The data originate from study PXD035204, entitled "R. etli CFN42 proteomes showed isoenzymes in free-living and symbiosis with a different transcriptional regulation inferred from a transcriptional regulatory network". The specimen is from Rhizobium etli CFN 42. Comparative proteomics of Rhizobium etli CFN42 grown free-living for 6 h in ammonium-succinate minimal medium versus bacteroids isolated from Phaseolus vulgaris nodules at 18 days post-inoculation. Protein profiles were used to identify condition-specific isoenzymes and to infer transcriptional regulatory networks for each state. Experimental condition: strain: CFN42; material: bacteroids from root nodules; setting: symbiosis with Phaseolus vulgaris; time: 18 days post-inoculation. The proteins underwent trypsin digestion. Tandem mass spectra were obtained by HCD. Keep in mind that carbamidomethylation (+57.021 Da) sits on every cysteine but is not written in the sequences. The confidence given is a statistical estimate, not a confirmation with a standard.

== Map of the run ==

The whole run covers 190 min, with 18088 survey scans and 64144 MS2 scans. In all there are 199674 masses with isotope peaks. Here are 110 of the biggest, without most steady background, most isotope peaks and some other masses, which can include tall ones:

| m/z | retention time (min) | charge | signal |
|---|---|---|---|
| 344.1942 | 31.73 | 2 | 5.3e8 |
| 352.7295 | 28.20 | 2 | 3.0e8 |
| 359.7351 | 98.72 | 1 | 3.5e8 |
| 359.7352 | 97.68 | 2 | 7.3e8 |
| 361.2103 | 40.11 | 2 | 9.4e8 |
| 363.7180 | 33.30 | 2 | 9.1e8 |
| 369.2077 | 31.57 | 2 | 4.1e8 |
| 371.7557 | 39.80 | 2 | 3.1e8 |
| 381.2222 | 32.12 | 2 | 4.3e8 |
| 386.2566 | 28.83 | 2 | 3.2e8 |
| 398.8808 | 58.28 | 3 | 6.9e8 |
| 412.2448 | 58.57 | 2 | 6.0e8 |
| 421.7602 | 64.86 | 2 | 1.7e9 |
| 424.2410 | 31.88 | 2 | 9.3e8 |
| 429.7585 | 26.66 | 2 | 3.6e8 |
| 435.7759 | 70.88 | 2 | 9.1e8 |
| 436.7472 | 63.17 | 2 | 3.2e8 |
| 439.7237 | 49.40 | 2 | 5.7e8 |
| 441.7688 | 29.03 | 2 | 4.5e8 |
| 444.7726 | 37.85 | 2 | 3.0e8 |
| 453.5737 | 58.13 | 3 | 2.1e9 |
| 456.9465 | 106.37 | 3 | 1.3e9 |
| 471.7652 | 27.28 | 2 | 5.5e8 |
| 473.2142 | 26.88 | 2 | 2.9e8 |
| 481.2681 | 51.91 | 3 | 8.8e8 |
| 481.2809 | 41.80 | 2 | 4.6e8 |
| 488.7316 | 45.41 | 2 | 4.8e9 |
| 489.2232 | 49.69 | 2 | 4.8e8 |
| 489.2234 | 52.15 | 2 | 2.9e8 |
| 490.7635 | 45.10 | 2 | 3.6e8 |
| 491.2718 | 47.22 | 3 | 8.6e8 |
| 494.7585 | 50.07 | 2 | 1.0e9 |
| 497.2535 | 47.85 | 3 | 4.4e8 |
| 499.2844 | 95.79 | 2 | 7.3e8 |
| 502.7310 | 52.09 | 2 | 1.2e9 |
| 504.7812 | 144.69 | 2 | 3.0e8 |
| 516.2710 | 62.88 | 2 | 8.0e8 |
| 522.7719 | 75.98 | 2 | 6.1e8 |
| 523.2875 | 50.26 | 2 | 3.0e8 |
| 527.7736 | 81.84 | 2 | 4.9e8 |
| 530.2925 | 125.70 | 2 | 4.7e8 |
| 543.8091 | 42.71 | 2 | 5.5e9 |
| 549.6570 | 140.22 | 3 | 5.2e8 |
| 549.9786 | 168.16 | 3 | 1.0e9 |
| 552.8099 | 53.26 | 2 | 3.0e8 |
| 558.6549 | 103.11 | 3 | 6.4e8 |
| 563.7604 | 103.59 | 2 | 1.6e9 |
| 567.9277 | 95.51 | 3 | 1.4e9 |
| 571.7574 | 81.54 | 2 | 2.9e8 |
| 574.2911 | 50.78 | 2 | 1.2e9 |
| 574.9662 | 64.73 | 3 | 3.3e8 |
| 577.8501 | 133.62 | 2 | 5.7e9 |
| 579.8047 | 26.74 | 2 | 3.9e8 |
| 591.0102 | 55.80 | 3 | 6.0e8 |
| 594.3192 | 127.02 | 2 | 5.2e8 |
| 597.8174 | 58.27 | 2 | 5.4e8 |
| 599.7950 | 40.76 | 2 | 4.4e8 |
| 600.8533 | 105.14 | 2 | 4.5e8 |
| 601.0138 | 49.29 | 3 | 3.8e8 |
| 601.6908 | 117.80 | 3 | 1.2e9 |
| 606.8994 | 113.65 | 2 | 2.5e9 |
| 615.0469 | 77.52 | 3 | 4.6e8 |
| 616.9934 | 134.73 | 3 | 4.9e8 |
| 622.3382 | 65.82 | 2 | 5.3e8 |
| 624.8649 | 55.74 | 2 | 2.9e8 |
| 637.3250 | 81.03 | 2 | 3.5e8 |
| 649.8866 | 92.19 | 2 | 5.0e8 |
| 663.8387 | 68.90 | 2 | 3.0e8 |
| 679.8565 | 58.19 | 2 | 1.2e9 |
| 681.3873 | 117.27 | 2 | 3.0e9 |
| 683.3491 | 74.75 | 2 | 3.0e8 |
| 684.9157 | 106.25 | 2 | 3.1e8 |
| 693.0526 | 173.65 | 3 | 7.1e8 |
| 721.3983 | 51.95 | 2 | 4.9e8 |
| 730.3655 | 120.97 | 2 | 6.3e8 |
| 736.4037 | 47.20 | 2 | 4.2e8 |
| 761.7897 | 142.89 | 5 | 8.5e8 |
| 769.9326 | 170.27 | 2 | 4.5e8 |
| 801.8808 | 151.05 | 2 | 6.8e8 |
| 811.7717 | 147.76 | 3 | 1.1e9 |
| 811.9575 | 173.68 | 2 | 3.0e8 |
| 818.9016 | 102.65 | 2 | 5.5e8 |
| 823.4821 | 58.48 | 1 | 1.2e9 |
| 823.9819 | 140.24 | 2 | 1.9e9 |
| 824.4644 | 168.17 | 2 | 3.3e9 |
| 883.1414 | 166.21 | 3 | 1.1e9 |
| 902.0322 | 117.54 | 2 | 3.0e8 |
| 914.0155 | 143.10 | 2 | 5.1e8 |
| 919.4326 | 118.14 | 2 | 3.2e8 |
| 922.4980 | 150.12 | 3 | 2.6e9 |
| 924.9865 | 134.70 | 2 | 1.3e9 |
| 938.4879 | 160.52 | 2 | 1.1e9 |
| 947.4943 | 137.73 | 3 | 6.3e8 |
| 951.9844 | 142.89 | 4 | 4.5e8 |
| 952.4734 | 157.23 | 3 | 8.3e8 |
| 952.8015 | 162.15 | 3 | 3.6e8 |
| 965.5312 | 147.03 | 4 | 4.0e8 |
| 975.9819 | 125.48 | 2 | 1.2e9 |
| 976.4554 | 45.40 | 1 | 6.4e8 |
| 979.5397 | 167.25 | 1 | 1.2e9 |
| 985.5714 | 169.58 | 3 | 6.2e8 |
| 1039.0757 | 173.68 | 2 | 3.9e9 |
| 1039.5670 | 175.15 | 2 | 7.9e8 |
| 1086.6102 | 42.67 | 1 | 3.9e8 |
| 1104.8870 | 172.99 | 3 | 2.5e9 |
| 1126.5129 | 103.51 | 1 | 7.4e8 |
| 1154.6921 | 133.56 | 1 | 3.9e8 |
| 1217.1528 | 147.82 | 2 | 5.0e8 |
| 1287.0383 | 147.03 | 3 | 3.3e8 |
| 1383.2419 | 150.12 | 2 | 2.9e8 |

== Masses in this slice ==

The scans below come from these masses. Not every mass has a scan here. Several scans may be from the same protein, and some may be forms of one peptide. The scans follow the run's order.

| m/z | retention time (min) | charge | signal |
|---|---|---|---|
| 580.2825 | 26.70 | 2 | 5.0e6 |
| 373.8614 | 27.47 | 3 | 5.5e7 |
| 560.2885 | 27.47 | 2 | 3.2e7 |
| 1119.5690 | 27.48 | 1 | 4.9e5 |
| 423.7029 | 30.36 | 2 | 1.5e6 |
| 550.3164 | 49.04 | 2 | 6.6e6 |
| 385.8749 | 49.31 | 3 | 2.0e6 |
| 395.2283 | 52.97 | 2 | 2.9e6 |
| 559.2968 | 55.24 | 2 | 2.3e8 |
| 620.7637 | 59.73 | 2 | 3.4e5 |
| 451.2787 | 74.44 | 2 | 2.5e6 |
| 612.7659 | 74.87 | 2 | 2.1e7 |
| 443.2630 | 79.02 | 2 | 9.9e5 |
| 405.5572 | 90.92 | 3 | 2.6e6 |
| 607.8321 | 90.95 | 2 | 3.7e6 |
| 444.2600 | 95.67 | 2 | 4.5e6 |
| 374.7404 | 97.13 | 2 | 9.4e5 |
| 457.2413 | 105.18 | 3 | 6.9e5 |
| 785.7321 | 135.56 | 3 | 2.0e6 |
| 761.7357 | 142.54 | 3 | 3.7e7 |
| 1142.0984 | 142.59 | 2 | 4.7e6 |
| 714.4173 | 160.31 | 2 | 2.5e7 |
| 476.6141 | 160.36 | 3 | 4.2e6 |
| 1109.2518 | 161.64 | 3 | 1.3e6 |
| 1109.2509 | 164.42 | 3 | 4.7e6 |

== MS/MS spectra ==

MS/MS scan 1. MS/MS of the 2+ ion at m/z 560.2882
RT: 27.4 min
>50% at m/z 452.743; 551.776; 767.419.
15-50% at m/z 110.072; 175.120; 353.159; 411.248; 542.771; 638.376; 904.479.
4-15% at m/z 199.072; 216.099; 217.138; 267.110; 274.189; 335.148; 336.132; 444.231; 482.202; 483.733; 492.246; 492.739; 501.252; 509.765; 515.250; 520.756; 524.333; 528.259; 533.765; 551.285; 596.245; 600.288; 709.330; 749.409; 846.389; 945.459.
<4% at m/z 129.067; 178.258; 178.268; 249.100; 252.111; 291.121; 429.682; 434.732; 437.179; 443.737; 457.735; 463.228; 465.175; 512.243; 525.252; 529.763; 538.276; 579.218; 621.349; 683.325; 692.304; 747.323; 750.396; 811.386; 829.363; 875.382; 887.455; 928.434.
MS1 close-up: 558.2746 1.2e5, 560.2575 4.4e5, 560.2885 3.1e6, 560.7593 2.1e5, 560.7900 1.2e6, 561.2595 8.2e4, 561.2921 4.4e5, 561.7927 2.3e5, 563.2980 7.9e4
Match: TNHENIHVR (almost certain)
Source protein: Probable phosphoketolase (RHE_CH03442, Q2K4N7)
Peak labels: y1 (175.120), y2 (274.189), y3 (411.248), y4 (524.333), y5 (638.376), y6 (767.419), y7 (904.479), y7++ (452.743), y8++ (509.765), b2 (216.099), b3 (353.159), b4 (482.202), b5 (596.245), b6 (709.330), b7 (846.389), b8 (945.459), y5-NH3 (621.349), y6-H2O (749.409), y6-NH3 (750.396), y7-NH3 (887.455), y7-H2O++ (443.737), y7-NH3++ (444.231), y8-NH3++ (501.252), b2-NH3 (199.072), b3-H2O (335.148), b3-NH3 (336.132), b4-NH3 (465.175), b5-NH3 (579.218), b6-NH3 (692.304), b7-NH3 (829.363), b8-NH3 (928.434), parent-H2O++ (551.285), parent-NH3++ (551.776), int(HE-H2O) (249.100), int(NH) (252.111), int(HE) (267.110), H immonium (110.072)
Looks chimeric with: MLQM[Oxidation]HSNSR (2+, m/z 560.26): y4 (463.228), y5 (600.288), y6 (747.323), y7 (875.382)

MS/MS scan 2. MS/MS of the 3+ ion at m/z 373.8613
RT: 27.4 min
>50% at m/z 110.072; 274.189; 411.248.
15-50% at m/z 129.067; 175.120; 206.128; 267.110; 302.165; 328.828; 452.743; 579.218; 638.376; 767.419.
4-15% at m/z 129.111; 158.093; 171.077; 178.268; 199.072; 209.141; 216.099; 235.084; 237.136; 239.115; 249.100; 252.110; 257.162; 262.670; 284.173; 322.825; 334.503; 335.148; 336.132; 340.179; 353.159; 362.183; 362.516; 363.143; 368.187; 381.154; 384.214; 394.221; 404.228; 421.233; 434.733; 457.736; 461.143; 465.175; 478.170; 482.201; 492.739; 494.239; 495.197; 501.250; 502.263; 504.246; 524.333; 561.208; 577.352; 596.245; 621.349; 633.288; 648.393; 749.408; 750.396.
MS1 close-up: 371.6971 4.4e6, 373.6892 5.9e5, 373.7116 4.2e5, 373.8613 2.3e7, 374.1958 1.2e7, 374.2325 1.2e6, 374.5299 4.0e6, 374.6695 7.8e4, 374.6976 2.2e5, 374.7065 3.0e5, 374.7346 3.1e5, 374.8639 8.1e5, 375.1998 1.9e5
The same neutral mass as scan 1, in a different charge state and at about the same time. Shared peaks include that scan's b5, y1, y2, y3, y4, y5, y6 and y7++.
Match: TNHENIHVR (almost certain)
Source protein: Probable phosphoketolase (RHE_CH03442, Q2K4N7)
Peak labels: y1 (175.120), y2 (274.189), y3 (411.248), y3++ (206.128), y4 (524.333), y4++ (262.670), y5 (638.376), y6 (767.419), y6++ (384.214), y7++ (452.743), y7+++ (302.165), y8+++ (340.179), b2 (216.099), b3 (353.159), b4 (482.201), b5 (596.245), y1-NH3 (158.093), y2-NH3 (257.162), y3-NH3 (394.221), y5-NH3 (621.349), y6-H2O (749.408), y6-NH3 (750.396), y8-NH3++ (501.250), b2-NH3 (199.072), b3-H2O (335.148), b3-NH3 (336.132), b4-NH3 (465.175), b5-NH3 (579.218), parent-NH3+++ (368.187), int(HV-CO) (209.141), int(HV) (237.136), int(HE-CO) (239.115), int(HE-H2O) (249.100), int(NH) (252.110), int(HE) (267.110), int(NHE-H2O) (363.143), int(NHE) (381.154), int(HENI) (494.239), int(NHEN) (495.197), H immonium (110.072)

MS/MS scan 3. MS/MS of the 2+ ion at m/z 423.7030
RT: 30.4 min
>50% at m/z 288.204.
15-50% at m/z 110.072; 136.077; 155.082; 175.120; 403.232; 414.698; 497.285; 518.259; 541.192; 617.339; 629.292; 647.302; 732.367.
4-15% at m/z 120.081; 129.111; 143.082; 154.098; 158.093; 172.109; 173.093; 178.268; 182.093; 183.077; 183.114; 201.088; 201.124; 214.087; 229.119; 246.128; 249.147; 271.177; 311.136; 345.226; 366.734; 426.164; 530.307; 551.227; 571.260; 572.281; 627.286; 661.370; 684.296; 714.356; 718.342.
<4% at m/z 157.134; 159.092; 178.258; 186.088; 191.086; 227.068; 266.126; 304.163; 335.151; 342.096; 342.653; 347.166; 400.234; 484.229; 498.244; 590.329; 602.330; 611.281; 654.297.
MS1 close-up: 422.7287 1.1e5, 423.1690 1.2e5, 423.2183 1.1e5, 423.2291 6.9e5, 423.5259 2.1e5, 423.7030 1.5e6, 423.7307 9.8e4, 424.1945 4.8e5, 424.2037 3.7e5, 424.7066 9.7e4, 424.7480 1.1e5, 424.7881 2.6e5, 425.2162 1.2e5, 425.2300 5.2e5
Match: QAEDDLR (almost certain)
Source protein: Uncharacterized protein (RHE_PF00257, Q2JZ39)
Peak labels: y1 (175.120), y2 (288.204), y3 (403.232), y4 (518.259), y5 (647.302), y6 (718.342), y1-NH3 (158.093), y2-NH3 (271.177), y5-H2O (629.292), b2-H2O (182.093), b2-NH3 (183.077), b3-H2O (311.136), b4-H2O (426.164), b5-H2O (541.192), a2 (172.109), parent-H2O++ (414.698), int(AE-CO) (173.093), int(AE) (201.088), int(DL-CO) (201.124), int(DL) (229.119)

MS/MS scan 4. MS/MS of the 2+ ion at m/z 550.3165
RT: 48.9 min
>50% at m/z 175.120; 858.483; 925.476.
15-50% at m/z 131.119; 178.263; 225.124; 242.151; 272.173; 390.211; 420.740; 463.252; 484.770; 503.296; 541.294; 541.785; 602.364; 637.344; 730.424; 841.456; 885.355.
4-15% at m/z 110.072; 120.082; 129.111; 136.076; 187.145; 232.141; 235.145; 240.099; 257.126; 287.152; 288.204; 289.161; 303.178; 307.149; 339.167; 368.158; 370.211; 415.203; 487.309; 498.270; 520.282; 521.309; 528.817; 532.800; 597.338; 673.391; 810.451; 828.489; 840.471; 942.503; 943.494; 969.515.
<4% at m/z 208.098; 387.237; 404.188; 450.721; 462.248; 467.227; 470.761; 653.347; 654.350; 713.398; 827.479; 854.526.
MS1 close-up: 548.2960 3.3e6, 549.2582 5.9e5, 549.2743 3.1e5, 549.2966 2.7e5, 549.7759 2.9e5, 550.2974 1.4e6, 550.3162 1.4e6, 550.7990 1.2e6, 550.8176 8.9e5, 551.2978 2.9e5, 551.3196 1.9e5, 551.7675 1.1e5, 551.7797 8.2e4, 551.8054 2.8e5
Match: LQQQVISAGR (almost certain)
Source protein: Uncharacterized protein (RHE_PF00257, Q2JZ39)
Peak labels: y1 (175.120), y2 (232.141), y3 (303.178), y4 (390.211), y5 (503.296), y6 (602.364), y7 (730.424), y8 (858.483), b2 (242.151), b3 (370.211), b4 (498.270), b5 (597.338), y7-NH3 (713.398), y8-H2O (840.471), y8-NH3 (841.456), y8-H2O++ (420.740), y9-NH3 (969.515), y9-H2O++ (484.770), b2-NH3 (225.124), int(QQ) (257.126)

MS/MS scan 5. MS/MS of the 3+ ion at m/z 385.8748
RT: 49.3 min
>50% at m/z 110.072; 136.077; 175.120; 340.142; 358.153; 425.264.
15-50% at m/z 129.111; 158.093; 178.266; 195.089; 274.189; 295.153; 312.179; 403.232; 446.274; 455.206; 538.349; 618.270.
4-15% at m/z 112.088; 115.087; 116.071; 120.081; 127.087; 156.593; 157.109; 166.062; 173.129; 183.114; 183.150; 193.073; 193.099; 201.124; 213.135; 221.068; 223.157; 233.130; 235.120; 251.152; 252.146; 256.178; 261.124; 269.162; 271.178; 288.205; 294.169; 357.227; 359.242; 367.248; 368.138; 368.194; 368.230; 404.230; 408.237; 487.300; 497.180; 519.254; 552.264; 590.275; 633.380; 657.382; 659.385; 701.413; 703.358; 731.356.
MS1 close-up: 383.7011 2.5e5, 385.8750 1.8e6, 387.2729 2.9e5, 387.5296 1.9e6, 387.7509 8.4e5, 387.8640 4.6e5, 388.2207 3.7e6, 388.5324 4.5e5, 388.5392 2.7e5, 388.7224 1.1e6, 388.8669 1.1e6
Match: HGYPYLIHR (almost certain)
Source protein: Probable phosphoketolase (RHE_CH03442, Q2K4N7)
Peak labels: y1 (175.120), y2 (312.179), y2++ (156.593), y3 (425.264), y3++ (213.135), y4 (538.349), y5 (701.413), b2 (195.089), b3 (358.153), b4 (455.206), b5 (618.270), b6 (731.356), y1-H2O (157.109), y1-NH3 (158.093), y2-H2O (294.169), y2-NH3 (295.153), y3-NH3 (408.237), b3-H2O (340.142), a5 (590.275), a6 (703.358), int(IH-CO) (223.157), int(YP-CO) (233.130), int(IH) (251.152), int(YP) (261.124), H immonium (110.072), R-NH3 immonium (112.088), Y immonium (136.077)

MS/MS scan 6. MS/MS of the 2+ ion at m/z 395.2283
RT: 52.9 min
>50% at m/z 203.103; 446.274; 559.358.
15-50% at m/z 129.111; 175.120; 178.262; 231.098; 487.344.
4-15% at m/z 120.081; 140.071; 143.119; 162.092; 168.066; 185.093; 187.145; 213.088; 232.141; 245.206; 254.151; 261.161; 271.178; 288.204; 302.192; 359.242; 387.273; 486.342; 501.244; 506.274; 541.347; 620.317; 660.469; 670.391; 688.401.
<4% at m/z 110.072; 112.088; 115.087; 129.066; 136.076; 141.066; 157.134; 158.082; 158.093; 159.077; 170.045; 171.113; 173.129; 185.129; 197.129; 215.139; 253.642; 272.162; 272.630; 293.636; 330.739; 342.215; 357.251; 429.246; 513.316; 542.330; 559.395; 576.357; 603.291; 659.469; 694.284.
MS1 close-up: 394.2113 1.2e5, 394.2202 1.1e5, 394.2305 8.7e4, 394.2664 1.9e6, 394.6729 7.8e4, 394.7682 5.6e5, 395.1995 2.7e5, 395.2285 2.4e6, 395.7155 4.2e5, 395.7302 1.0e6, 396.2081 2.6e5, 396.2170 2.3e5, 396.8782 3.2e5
Match: TELSALR (almost certain)
Source protein: Uncharacterized protein (RHE_PF00257, Q2JZ39)
Peak labels: y1 (175.120), y2 (288.204), y3 (359.242), y4 (446.274), y5 (559.358), y6 (688.401), b2 (231.098), y1-NH3 (158.093), y2-NH3 (271.178), y3-NH3 (342.215), y4-NH3 (429.246), y5-H2O (541.347), y5-NH3 (542.330), y6-H2O (670.391), b2-H2O (213.088), a2 (203.103), int(SA-H2O) (141.066), int(AL-CO) (157.134), int(SA) (159.077), int(AL) (185.129), int(LSA-H2O) (254.151), int(LSA) (272.162), R-NH3 immonium (112.088)

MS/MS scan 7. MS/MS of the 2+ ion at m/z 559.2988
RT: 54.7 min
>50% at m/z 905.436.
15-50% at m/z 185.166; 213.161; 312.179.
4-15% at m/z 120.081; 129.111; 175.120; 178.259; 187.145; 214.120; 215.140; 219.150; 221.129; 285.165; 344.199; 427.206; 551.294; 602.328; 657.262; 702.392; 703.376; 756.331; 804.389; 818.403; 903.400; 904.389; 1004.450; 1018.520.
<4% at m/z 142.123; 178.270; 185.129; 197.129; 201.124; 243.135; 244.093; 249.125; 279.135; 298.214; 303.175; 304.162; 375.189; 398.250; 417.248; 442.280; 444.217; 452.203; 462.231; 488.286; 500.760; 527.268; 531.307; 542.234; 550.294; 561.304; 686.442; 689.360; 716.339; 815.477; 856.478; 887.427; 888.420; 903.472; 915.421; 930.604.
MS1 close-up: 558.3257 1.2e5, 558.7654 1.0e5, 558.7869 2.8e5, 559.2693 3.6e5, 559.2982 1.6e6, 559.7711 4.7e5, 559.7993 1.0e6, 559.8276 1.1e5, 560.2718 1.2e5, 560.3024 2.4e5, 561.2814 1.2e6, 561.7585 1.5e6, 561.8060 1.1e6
Match: VLSDTNAIER (almost certain)
Source protein: Probable RNA methyltransferase-sun protein (RHE_CH04109, Q2K2T4)
Peak labels: y1 (175.120), y2 (304.162), y3 (417.248), y4 (488.286), y5 (602.328), y6 (703.376), y7 (818.403), y8 (905.436), y9 (1018.520), b2 (213.161), y8-H2O (887.427), y8-H2O++ (444.217), y9-H2O++ (500.760), a2 (185.166), parent-H2O++ (550.294), int(AI) (185.129), int(LS) (201.124), int(IE-CO) (215.140), int(IE) (243.135)

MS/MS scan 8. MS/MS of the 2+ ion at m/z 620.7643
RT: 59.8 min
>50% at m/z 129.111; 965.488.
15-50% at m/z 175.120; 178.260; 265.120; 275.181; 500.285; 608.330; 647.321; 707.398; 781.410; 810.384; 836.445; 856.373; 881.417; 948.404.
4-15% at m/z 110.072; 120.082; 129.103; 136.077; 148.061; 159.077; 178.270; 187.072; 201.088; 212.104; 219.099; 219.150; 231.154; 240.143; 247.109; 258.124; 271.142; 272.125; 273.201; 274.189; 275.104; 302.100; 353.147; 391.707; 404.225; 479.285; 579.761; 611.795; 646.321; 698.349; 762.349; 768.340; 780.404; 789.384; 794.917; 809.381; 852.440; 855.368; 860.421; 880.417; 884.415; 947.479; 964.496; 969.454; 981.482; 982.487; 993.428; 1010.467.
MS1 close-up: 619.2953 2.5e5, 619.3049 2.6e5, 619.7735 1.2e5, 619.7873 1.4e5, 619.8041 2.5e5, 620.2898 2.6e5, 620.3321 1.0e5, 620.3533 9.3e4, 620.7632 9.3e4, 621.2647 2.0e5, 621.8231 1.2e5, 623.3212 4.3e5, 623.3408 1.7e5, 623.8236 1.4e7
Match: EYGEDM[Oxidation]PEVR (almost certain)
Source protein: Probable phosphoketolase (RHE_CH03442, Q2K4N7)
Peak labels: y1 (175.120), y2 (274.189), y4 (500.285), y5 (647.321), y6 (762.349), y6-CH4SO (698.349), y8-CH4SO (884.415), b2-H2O (275.104), a2 (265.120), Y immonium (136.077)

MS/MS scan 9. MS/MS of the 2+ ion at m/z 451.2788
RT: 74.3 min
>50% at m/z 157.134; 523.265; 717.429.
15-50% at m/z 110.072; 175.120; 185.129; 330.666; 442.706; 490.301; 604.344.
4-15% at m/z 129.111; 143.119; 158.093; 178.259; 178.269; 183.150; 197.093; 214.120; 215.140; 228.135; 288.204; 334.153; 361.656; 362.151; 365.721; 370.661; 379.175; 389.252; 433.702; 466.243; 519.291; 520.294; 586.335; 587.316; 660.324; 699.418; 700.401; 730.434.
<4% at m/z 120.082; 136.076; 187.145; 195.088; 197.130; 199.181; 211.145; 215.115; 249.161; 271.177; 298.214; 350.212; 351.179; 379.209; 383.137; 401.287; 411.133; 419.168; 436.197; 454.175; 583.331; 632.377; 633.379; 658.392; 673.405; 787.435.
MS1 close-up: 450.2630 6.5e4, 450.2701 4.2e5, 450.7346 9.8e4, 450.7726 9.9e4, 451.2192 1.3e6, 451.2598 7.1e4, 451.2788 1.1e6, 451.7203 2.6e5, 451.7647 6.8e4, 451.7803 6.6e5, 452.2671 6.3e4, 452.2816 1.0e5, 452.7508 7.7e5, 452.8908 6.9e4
Match: AILNTTLR (almost certain)
Source protein: Probable RNA methyltransferase-sun protein (RHE_CH04109, Q2K2T4)
Peak labels: y1 (175.120), y2 (288.204), y3 (389.252), y4 (490.301), y5 (604.344), y6 (717.429), b2 (185.129), b3 (298.214), y1-NH3 (158.093), y2-NH3 (271.177), y5-H2O (586.335), y5-NH3 (587.316), y6-H2O (699.418), y6-NH3 (700.401), y6-H2O++ (350.212), a2 (157.134), int(TL-CO) (187.145), int(TL-H2O) (197.130), int(TL) (215.140), int(LN) (228.135)

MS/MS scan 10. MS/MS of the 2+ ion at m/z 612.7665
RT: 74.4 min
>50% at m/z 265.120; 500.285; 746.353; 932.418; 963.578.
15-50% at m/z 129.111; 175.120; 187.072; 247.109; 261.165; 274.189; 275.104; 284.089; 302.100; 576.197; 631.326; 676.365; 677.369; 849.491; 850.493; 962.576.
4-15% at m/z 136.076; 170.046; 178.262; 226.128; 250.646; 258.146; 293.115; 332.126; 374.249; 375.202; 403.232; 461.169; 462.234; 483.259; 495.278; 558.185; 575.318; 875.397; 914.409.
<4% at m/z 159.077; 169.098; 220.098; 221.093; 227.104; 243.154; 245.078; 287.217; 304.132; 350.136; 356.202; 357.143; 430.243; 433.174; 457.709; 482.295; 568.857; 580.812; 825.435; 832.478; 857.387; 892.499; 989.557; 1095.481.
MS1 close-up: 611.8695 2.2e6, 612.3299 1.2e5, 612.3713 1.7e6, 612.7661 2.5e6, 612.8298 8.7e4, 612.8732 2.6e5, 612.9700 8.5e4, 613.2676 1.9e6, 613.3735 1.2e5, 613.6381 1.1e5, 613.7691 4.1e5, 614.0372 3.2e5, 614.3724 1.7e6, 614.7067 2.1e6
Compared with scan 8, this peptide measures about 16.00 Da lighter. Recurring here: scan 8's y1, y2 and y4. Shifted by that mass: scan 8's y5 to 631.326, y6 to 746.353.
Match: EYGEDMPEVR (almost certain)
Source protein: Probable phosphoketolase (RHE_CH03442, Q2K4N7)
Peak labels: y1 (175.120), y2 (274.189), y3 (403.232), y4 (500.285), y5 (631.326), y6 (746.353), y7 (875.397), y8 (932.418), y9 (1095.481), b2 (293.115), b3 (350.136), y4-NH3 (483.259), y7-H2O (857.387), y8-H2O (914.409), y8-H2O++ (457.709), b2-H2O (275.104), b3-H2O (332.126), b4-H2O (461.169), b5-H2O (576.197), a2 (265.120), int(GE-CO) (159.077), int(GE) (187.072), int(YG) (221.093), int(PE) (227.104), int(ED) (245.078), int(GED-H2O) (284.089), int(GED) (302.100), Y immonium (136.076)

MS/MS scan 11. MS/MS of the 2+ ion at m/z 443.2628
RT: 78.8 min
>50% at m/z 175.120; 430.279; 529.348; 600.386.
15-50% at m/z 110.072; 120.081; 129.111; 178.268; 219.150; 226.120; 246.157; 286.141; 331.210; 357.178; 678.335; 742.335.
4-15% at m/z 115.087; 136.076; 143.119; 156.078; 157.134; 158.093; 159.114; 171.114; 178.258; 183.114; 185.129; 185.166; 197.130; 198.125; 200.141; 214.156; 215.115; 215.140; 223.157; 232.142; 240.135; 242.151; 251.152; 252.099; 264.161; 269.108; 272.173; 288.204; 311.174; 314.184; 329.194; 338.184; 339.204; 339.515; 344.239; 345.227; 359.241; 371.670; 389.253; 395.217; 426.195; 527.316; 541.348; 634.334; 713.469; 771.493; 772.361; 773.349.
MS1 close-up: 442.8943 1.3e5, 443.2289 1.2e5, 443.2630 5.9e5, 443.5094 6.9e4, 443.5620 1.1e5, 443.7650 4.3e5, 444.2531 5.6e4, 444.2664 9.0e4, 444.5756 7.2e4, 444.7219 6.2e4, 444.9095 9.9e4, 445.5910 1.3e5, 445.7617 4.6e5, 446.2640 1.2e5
Match: VADAVALAR (almost certain)
Source protein: Sugar phosphate isomerase/epimerase (GGE46_003902, A0A7W6ZJE9)
Peak labels: y1 (175.120), y2 (246.157), y3 (359.241), y4 (430.279), y5 (529.348), y6 (600.386), b2 (171.114), b3 (286.141), b4 (357.178), y1-NH3 (158.093), a2 (143.119), int(AL-CO) (157.134), int(AL) (185.129), int(AVA) (242.151)

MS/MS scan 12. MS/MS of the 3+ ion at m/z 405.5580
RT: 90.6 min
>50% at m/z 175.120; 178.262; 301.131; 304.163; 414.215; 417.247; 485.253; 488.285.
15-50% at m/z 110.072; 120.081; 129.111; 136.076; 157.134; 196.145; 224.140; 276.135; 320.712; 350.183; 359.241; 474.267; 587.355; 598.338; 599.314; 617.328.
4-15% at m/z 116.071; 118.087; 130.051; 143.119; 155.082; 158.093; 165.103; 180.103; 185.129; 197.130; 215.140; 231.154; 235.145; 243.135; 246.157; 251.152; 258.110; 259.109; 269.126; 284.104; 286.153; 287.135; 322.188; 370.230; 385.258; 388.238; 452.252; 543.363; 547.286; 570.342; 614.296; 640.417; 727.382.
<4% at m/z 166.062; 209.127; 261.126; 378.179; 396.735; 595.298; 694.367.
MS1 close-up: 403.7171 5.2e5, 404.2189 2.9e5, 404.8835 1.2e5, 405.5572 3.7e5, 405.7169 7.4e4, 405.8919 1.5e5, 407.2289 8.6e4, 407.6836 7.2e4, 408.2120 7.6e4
Match: YHLAIEAIER (almost certain)
Source protein: Probable phosphoketolase (RHE_CH03442, Q2K4N7)
Peak labels: y1 (175.120), y2 (304.163), y3 (417.247), y3++ (209.127), y4 (488.285), y5 (617.328), b2 (301.131), b3 (414.215), b4 (485.253), b5 (598.338), b6 (727.382), y1-NH3 (158.093), y2-H2O (286.153), y2-NH3 (287.135), y5-H2O (599.314), a5 (570.342), int(LA-CO) (157.134), int(LA) (185.129), int(IE-CO) (215.140), int(IE) (243.135), int(HL) (251.152), int(HLA) (322.188), H immonium (110.072), Y immonium (136.076)

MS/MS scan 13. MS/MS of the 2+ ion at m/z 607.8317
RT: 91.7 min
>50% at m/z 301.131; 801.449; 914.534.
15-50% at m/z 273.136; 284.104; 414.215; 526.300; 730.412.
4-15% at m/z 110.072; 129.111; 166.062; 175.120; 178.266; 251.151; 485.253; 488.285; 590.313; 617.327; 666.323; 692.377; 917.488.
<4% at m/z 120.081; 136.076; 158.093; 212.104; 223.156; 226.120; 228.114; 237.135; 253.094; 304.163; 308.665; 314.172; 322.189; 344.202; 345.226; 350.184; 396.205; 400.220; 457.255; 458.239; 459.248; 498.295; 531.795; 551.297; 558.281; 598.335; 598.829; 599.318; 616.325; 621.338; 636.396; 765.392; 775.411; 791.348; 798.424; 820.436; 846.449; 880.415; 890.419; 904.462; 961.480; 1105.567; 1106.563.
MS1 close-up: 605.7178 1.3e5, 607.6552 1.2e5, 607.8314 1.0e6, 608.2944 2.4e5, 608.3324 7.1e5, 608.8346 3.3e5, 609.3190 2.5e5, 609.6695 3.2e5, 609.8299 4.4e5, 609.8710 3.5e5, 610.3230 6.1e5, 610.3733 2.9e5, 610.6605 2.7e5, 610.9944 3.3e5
Same neutral mass as scan 12, in a different charge state. Shared peaks include that scan's b2, b3, b4, b5, y1, y2, y4 and y5.
Match: YHLAIEAIER (almost certain)
Source protein: Probable phosphoketolase (RHE_CH03442, Q2K4N7)
Peak labels: y1 (175.120), y2 (304.163), y4 (488.285), y5 (617.327), y6 (730.412), y7 (801.449), y8 (914.534), y9++ (526.300), b2 (301.131), b3 (414.215), b4 (485.253), b5 (598.335), b7 (798.424), y1-NH3 (158.093), y3-NH3 (400.220), b3-H2O (396.205), a2 (273.136), a4 (457.255), parent-H2O++ (598.829), parent-NH3++ (599.318), int(HL-CO) (223.156), int(HL) (251.151), int(AIE) (314.172), int(HLA) (322.189), H immonium (110.072), Y immonium (136.076)

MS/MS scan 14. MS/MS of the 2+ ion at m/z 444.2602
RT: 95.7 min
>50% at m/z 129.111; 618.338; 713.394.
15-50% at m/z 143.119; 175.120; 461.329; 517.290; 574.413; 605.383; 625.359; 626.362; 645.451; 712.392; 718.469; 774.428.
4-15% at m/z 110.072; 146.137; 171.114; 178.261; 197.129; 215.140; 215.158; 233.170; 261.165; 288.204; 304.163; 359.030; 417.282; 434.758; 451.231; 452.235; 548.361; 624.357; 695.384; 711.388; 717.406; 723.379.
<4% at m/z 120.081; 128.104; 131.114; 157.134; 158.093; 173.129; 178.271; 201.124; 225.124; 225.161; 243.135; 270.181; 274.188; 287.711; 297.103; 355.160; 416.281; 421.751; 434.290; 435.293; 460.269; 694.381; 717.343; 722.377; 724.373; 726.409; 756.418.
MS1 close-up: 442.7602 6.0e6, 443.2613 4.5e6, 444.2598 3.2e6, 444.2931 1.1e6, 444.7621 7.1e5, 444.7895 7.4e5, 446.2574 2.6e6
Match: LGVTGWVR (almost certain)
Source protein: Acylphosphatase (acyP, Q2K7M8)
Peak labels: y1 (175.120), y2 (274.188), y3 (460.269), y4 (517.290), y5 (618.338), y6 (717.406), y7 (774.428), b2 (171.114), b3 (270.181), b7 (713.394), y1-NH3 (158.093), y7-H2O (756.418), b7-H2O (695.384), a2 (143.119)

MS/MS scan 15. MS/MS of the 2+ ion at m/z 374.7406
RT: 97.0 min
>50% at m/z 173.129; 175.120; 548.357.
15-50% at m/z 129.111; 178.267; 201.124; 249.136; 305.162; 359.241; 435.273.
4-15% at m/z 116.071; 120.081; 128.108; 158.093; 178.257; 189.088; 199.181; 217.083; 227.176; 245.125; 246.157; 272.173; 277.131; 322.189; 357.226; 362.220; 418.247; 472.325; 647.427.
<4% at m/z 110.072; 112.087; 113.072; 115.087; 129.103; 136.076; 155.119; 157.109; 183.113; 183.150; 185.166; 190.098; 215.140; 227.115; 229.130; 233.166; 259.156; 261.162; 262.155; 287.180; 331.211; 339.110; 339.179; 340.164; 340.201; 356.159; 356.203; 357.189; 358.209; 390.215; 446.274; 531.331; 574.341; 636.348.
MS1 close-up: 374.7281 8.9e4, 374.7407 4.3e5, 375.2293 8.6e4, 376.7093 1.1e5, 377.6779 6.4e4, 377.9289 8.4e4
Match: unassigned

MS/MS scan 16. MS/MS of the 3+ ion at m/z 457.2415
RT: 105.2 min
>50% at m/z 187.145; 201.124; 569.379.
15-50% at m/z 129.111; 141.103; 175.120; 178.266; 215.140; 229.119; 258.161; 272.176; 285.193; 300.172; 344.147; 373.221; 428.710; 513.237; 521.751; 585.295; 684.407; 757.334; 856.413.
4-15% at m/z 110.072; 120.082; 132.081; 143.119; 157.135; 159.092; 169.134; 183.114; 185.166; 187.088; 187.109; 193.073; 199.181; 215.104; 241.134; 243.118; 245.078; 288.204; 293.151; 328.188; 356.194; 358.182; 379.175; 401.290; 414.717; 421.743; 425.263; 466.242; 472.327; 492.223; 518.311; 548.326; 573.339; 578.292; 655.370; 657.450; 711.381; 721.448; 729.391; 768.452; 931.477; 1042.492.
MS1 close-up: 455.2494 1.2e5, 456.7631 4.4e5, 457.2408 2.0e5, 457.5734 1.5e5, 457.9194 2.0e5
Match: TLLWVGDHCLR (almost certain)
Source protein: Probable phosphoketolase (RHE_CH03442, Q2K4N7)
Peak labels: y1 (175.120), y2 (288.204), y4 (585.295), y4++ (293.151), y6++ (379.175), y7 (856.413), y7++ (428.710), y8 (1042.492), y8++ (521.751), y9++ (578.292), b2 (215.140), y8-NH3++ (513.237), a2 (187.145), H immonium (110.072), W immonium (159.092)

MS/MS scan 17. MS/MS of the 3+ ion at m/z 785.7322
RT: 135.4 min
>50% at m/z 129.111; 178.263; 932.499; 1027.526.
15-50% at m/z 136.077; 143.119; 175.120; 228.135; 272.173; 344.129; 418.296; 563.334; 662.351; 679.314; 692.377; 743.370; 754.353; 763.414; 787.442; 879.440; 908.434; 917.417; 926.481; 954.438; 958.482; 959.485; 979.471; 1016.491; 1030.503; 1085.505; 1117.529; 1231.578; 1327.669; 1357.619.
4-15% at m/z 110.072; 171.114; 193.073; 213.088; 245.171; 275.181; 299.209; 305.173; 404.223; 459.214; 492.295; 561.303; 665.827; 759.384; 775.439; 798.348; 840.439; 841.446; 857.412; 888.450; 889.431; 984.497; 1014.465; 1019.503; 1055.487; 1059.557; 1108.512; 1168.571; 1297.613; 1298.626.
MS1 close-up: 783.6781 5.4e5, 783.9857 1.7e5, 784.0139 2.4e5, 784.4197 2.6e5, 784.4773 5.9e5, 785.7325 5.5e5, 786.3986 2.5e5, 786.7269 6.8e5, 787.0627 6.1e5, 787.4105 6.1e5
Match: RGPAGASVSGVETEVAQLENMPR (about even)
Source protein: Acylphosphatase (acyP, Q2K7M8), if the peptide is right
Peak labels: y1 (175.120), y2 (272.173), y6 (759.384), y8 (958.482), b10 (840.439), b14 (1298.626), y10-H2O (1168.571), b10 13C (841.446)

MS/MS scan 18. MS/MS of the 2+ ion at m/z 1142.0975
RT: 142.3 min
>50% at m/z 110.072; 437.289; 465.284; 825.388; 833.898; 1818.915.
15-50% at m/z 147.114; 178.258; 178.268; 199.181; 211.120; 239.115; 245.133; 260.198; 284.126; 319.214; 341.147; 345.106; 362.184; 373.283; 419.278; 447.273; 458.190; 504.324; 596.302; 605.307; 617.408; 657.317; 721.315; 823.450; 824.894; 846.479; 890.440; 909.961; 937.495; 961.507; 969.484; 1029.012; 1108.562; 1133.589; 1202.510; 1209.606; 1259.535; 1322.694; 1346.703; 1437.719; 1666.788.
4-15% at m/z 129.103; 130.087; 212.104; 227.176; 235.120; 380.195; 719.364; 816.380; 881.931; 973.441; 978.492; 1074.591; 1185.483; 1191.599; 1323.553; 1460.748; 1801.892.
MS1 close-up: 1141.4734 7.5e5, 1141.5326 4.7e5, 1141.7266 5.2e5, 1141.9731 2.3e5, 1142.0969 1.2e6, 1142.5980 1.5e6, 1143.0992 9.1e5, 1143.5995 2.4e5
Match: IITHPNFNGNTLDNDIMLIK (almost certain)
Source protein: Trypsin (P00761, Sus scrofa), a common contaminant
Peak labels: y1 (147.114), y2 (260.198), y3 (373.283), y4 (504.324), y5 (617.408), y7 (846.479), y8 (961.507), y9 (1074.591), y12 (1346.703), y13 (1460.748), y16 (1818.915), y16++ (909.961), y17++ (978.492), y18++ (1029.012), b2 (227.176), b4 (465.284), b7 (823.450), b8 (937.495), b10 (1108.562), b11 (1209.606), b11++ (605.307), b12 (1322.694), b13 (1437.719), b13++ (719.364), b15 (1666.788), b15++ (833.898), b16++ (890.440), y1-H2O (129.103), y1-NH3 (130.087), y16-NH3 (1801.892), y17-H2O++ (969.484), b4-H2O (447.273), b11-H2O (1191.599), b11-H2O++ (596.302), b15-H2O++ (824.894), b15-NH3++ (825.388), b16-NH3++ (881.931), a2 (199.181), a4 (437.289), parent-NH3++ (1133.589), int(TH-CO) (211.120), int(PN) (212.104), int(HP) (235.120), int(TH) (239.115), int(IM) (245.133), int(DND) (345.106), int(LDND) (458.190), H immonium (110.072)

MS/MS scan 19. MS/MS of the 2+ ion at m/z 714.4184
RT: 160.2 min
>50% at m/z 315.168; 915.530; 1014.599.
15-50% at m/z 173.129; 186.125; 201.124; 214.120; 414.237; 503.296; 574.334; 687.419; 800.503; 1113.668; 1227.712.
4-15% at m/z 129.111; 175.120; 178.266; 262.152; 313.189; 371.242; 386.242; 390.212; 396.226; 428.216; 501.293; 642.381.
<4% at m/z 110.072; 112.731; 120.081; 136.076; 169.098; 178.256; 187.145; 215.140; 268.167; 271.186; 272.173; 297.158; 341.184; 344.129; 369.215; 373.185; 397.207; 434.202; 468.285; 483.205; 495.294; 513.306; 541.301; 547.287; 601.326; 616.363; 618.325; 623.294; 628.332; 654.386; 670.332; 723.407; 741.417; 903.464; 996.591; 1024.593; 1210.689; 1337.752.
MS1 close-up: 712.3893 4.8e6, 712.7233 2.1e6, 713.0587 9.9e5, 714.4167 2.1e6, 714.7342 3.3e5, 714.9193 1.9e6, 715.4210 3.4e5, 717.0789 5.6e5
Match: TVNVVDLLALQSR (almost certain)
Source protein: Probable phosphoketolase (RHE_CH03442, Q2K4N7)
Peak labels: y1 (175.120), y2 (262.152), y3 (390.212), y4 (503.296), y5 (574.334), y6 (687.419), y7 (800.503), y8 (915.530), y9 (1014.599), y10 (1113.668), y11 (1227.712), b2 (201.124), b3 (315.168), b4 (414.237), b5 (513.306), b6 (628.332), b7 (741.417), y3-NH3 (373.185), y9-H2O (996.591), y11-NH3 (1210.689), b3-H2O (297.158), b4-H2O (396.226), b4-NH3 (397.207), b5-H2O (495.294), b7-H2O (723.407), a2 (173.129), a4 (386.242), int(VN-CO) (186.125), int(VN) (214.120), int(VNV) (313.189), int(NVVD) (428.216)

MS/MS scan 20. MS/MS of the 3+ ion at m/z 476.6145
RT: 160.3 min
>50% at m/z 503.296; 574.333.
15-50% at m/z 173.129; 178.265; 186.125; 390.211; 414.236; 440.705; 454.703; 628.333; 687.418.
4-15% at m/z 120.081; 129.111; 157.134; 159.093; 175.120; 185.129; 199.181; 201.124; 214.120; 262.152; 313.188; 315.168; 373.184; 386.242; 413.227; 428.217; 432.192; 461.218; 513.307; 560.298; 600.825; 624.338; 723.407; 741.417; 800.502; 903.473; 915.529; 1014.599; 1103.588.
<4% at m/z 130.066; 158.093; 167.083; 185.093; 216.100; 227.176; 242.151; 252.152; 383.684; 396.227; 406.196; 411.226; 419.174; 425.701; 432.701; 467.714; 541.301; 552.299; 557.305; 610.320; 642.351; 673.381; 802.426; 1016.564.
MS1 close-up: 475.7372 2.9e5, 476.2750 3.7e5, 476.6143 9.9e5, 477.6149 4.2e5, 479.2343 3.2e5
The same neutral mass as scan 19, at another charge and at about the same time. The peaks in common include scan 19's y2, y3, y4, y5, y6, y7, y8 and y9.
Match: TVNVVDLLALQSR (almost certain)
Source protein: Probable phosphoketolase (RHE_CH03442, Q2K4N7)
Peak labels: y1 (175.120), y2 (262.152), y3 (390.211), y4 (503.296), y4++ (252.152), y5 (574.333), y6 (687.418), y7 (800.502), y8 (915.529), y9 (1014.599), b2 (201.124), b3 (315.168), b4 (414.236), b5 (513.307), b6 (628.333), b7 (741.417), y1-NH3 (158.093), y3-NH3 (373.184), y5-NH3 (557.305), b4-H2O (396.227), b6-H2O (610.320), b7-H2O (723.407), a2 (173.129), a4 (386.242), int(LA-CO) (157.134), int(LA) (185.129), int(VN-CO) (186.125), int(VN) (214.120), int(QS) (216.100), int(LQ) (242.151), int(VNV) (313.188), int(NVVD) (428.217)
Looks chimeric with: LLPSLTELFTHR (3+, m/z 476.27): b2 (227.176), y3 (413.227), y4 (560.298), y5 (673.381), y6 (802.426), y7 (903.473), y9 (1103.588)

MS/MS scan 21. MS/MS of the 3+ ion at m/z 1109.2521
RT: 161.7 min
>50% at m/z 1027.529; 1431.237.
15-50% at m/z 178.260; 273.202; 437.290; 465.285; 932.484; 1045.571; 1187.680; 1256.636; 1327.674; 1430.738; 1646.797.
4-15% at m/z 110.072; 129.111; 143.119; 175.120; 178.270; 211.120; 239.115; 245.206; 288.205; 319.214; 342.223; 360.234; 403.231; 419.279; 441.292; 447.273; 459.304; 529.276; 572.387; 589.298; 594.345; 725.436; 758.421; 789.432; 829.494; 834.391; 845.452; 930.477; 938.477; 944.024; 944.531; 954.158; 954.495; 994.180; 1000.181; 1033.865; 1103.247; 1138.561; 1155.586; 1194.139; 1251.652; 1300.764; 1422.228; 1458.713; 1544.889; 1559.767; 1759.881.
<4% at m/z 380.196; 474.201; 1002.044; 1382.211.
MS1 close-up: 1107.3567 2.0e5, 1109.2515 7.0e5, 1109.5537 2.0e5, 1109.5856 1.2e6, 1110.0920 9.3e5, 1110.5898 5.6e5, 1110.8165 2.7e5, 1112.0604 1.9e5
Match: IITHPNFNGNTLDNDIM[Oxidation]LIKLSSPATLNSR (about even)
Source protein: Trypsin (P00761, Sus scrofa), a common contaminant, if the peptide is right
Peak labels: y1 (175.120), y7 (758.421), y8 (845.452), y9 (932.484), y10 (1045.571), y26++ (1431.237), y27+++ (1000.181), y28+++ (1033.865), b4 (465.285), y26-H2O++ (1422.228), b4-H2O (447.273), a4 (437.290), parent-H2O+++ (1103.247), H immonium (110.072)

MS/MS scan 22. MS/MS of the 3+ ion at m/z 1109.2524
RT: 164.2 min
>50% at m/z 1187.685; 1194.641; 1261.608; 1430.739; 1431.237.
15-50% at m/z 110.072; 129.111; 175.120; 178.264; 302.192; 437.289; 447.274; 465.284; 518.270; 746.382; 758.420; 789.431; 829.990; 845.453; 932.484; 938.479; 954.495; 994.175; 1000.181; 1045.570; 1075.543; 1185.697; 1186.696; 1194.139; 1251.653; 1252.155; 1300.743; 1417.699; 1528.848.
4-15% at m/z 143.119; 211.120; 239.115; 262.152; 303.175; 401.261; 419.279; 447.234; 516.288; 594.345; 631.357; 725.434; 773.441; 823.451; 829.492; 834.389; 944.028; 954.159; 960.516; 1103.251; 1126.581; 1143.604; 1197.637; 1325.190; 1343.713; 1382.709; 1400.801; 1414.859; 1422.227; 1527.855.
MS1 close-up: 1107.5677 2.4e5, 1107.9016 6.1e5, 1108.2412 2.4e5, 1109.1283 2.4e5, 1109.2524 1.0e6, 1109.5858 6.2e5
Against scan 18, the neutral mass is about 1042.55 Da heavier. Shared peaks include that scan's b4 and b7. Moved by the same mass, divided by the ion's charge: scan 18's y16++ to 1431.237 (y26++ here).
Match: IITHPNFNGNTLDNDIM[Oxidation]LIKLSSPATLNSR (highly likely)
Source protein: Trypsin (P00761, Sus scrofa), a common contaminant
Peak labels: y1 (175.120), y2 (262.152), y7 (758.420), y8 (845.453), y9 (932.484), y10 (1045.570), y23++ (1252.155), y25++ (1382.709), y26++ (1431.237), y27+++ (1000.181), b4 (465.284), b7 (823.451), b21++ (1197.637), y14-H2O (1528.848), y26-H2O++ (1422.227), b4-H2O (447.274), a4 (437.289), parent-H2O+++ (1103.251), H immonium (110.072)

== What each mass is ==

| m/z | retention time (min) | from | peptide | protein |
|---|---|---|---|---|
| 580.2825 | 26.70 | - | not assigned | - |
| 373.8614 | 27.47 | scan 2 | TNHENIHVR | Probable phosphoketolase (Q2K4N7) |
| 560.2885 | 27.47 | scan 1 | TNHENIHVR | Probable phosphoketolase (Q2K4N7) |
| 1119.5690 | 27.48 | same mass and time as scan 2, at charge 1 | TNHENIHVR | Probable phosphoketolase (Q2K4N7) |
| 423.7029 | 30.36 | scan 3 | QAEDDLR | Uncharacterized protein (Q2JZ39) |
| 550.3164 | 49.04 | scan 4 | LQQQVISAGR | Uncharacterized protein (Q2JZ39) |
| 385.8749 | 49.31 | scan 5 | HGYPYLIHR | Probable phosphoketolase (Q2K4N7) |
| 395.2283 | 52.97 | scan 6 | TELSALR | Uncharacterized protein (Q2JZ39) |
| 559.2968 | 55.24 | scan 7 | VLSDTNAIER | Probable RNA methyltransferase-sun protein (Q2K2T4) |
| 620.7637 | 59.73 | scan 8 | EYGEDM[Oxidation]PEVR | Probable phosphoketolase (Q2K4N7) |
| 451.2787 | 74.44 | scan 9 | AILNTTLR | Probable RNA methyltransferase-sun protein (Q2K2T4) |
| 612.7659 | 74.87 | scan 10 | EYGEDMPEVR | Probable phosphoketolase (Q2K4N7) |
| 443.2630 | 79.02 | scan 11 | VADAVALAR | Sugar phosphate isomerase/epimerase (A0A7W6ZJE9) |
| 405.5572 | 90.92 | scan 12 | YHLAIEAIER | Probable phosphoketolase (Q2K4N7) |
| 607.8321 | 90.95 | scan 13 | YHLAIEAIER | Probable phosphoketolase (Q2K4N7) |
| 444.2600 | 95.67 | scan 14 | LGVTGWVR | acyP |
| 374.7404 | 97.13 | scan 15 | not assigned | - |
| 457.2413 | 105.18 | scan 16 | TLLWVGDHCLR | Probable phosphoketolase (Q2K4N7) |
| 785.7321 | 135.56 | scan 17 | RGPAGASVSGVETEVAQLENMPR (uncertain) | acyP, if the peptide is right |
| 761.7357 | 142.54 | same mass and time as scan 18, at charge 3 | IITHPNFNGNTLDNDIMLIK | Trypsin (P00761) of Sus scrofa, a contaminant |
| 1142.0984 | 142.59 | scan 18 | IITHPNFNGNTLDNDIMLIK | Trypsin (P00761) of Sus scrofa, a contaminant |
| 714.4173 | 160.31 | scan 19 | TVNVVDLLALQSR | Probable phosphoketolase (Q2K4N7) |
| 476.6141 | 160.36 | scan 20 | TVNVVDLLALQSR | Probable phosphoketolase (Q2K4N7) |
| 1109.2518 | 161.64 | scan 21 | IITHPNFNGNTLDNDIM[Oxidation]LIKLSSPATLNSR (uncertain) | Trypsin (P00761) of Sus scrofa, a contaminant, if the peptide is right |
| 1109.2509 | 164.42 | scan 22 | IITHPNFNGNTLDNDIM[Oxidation]LIKLSSPATLNSR | Trypsin (P00761) of Sus scrofa, a contaminant |

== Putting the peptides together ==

- Scans 1, 2, 5, 8, 10, 12, 13, 16, 19 and 20: 6 peptides of Probable phosphoketolase (RHE_CH03442, Q2K4N7). These scans cover residues 568-578, 658-670, 697-705, 711-719, 742-751 and 779-788 of its 795 residues.
- Scans 3, 4 and 6: 3 peptides of Uncharacterized protein (RHE_PF00257, Q2JZ39). These scans cover residues 40-53 and 59-68 of its 135 residues.
- Scans 7 and 9: 2 peptides of Probable RNA methyltransferase-sun protein (RHE_CH04109, Q2K2T4). These scans cover residues 77-84 and 405-414 of its 464 residues.
- Scans 18 and 22: 2 peptides of Trypsin (P00761, Sus scrofa), a common contaminant. These scans cover residues 78-107 of its 231 residues. Scan 21 may belong here too.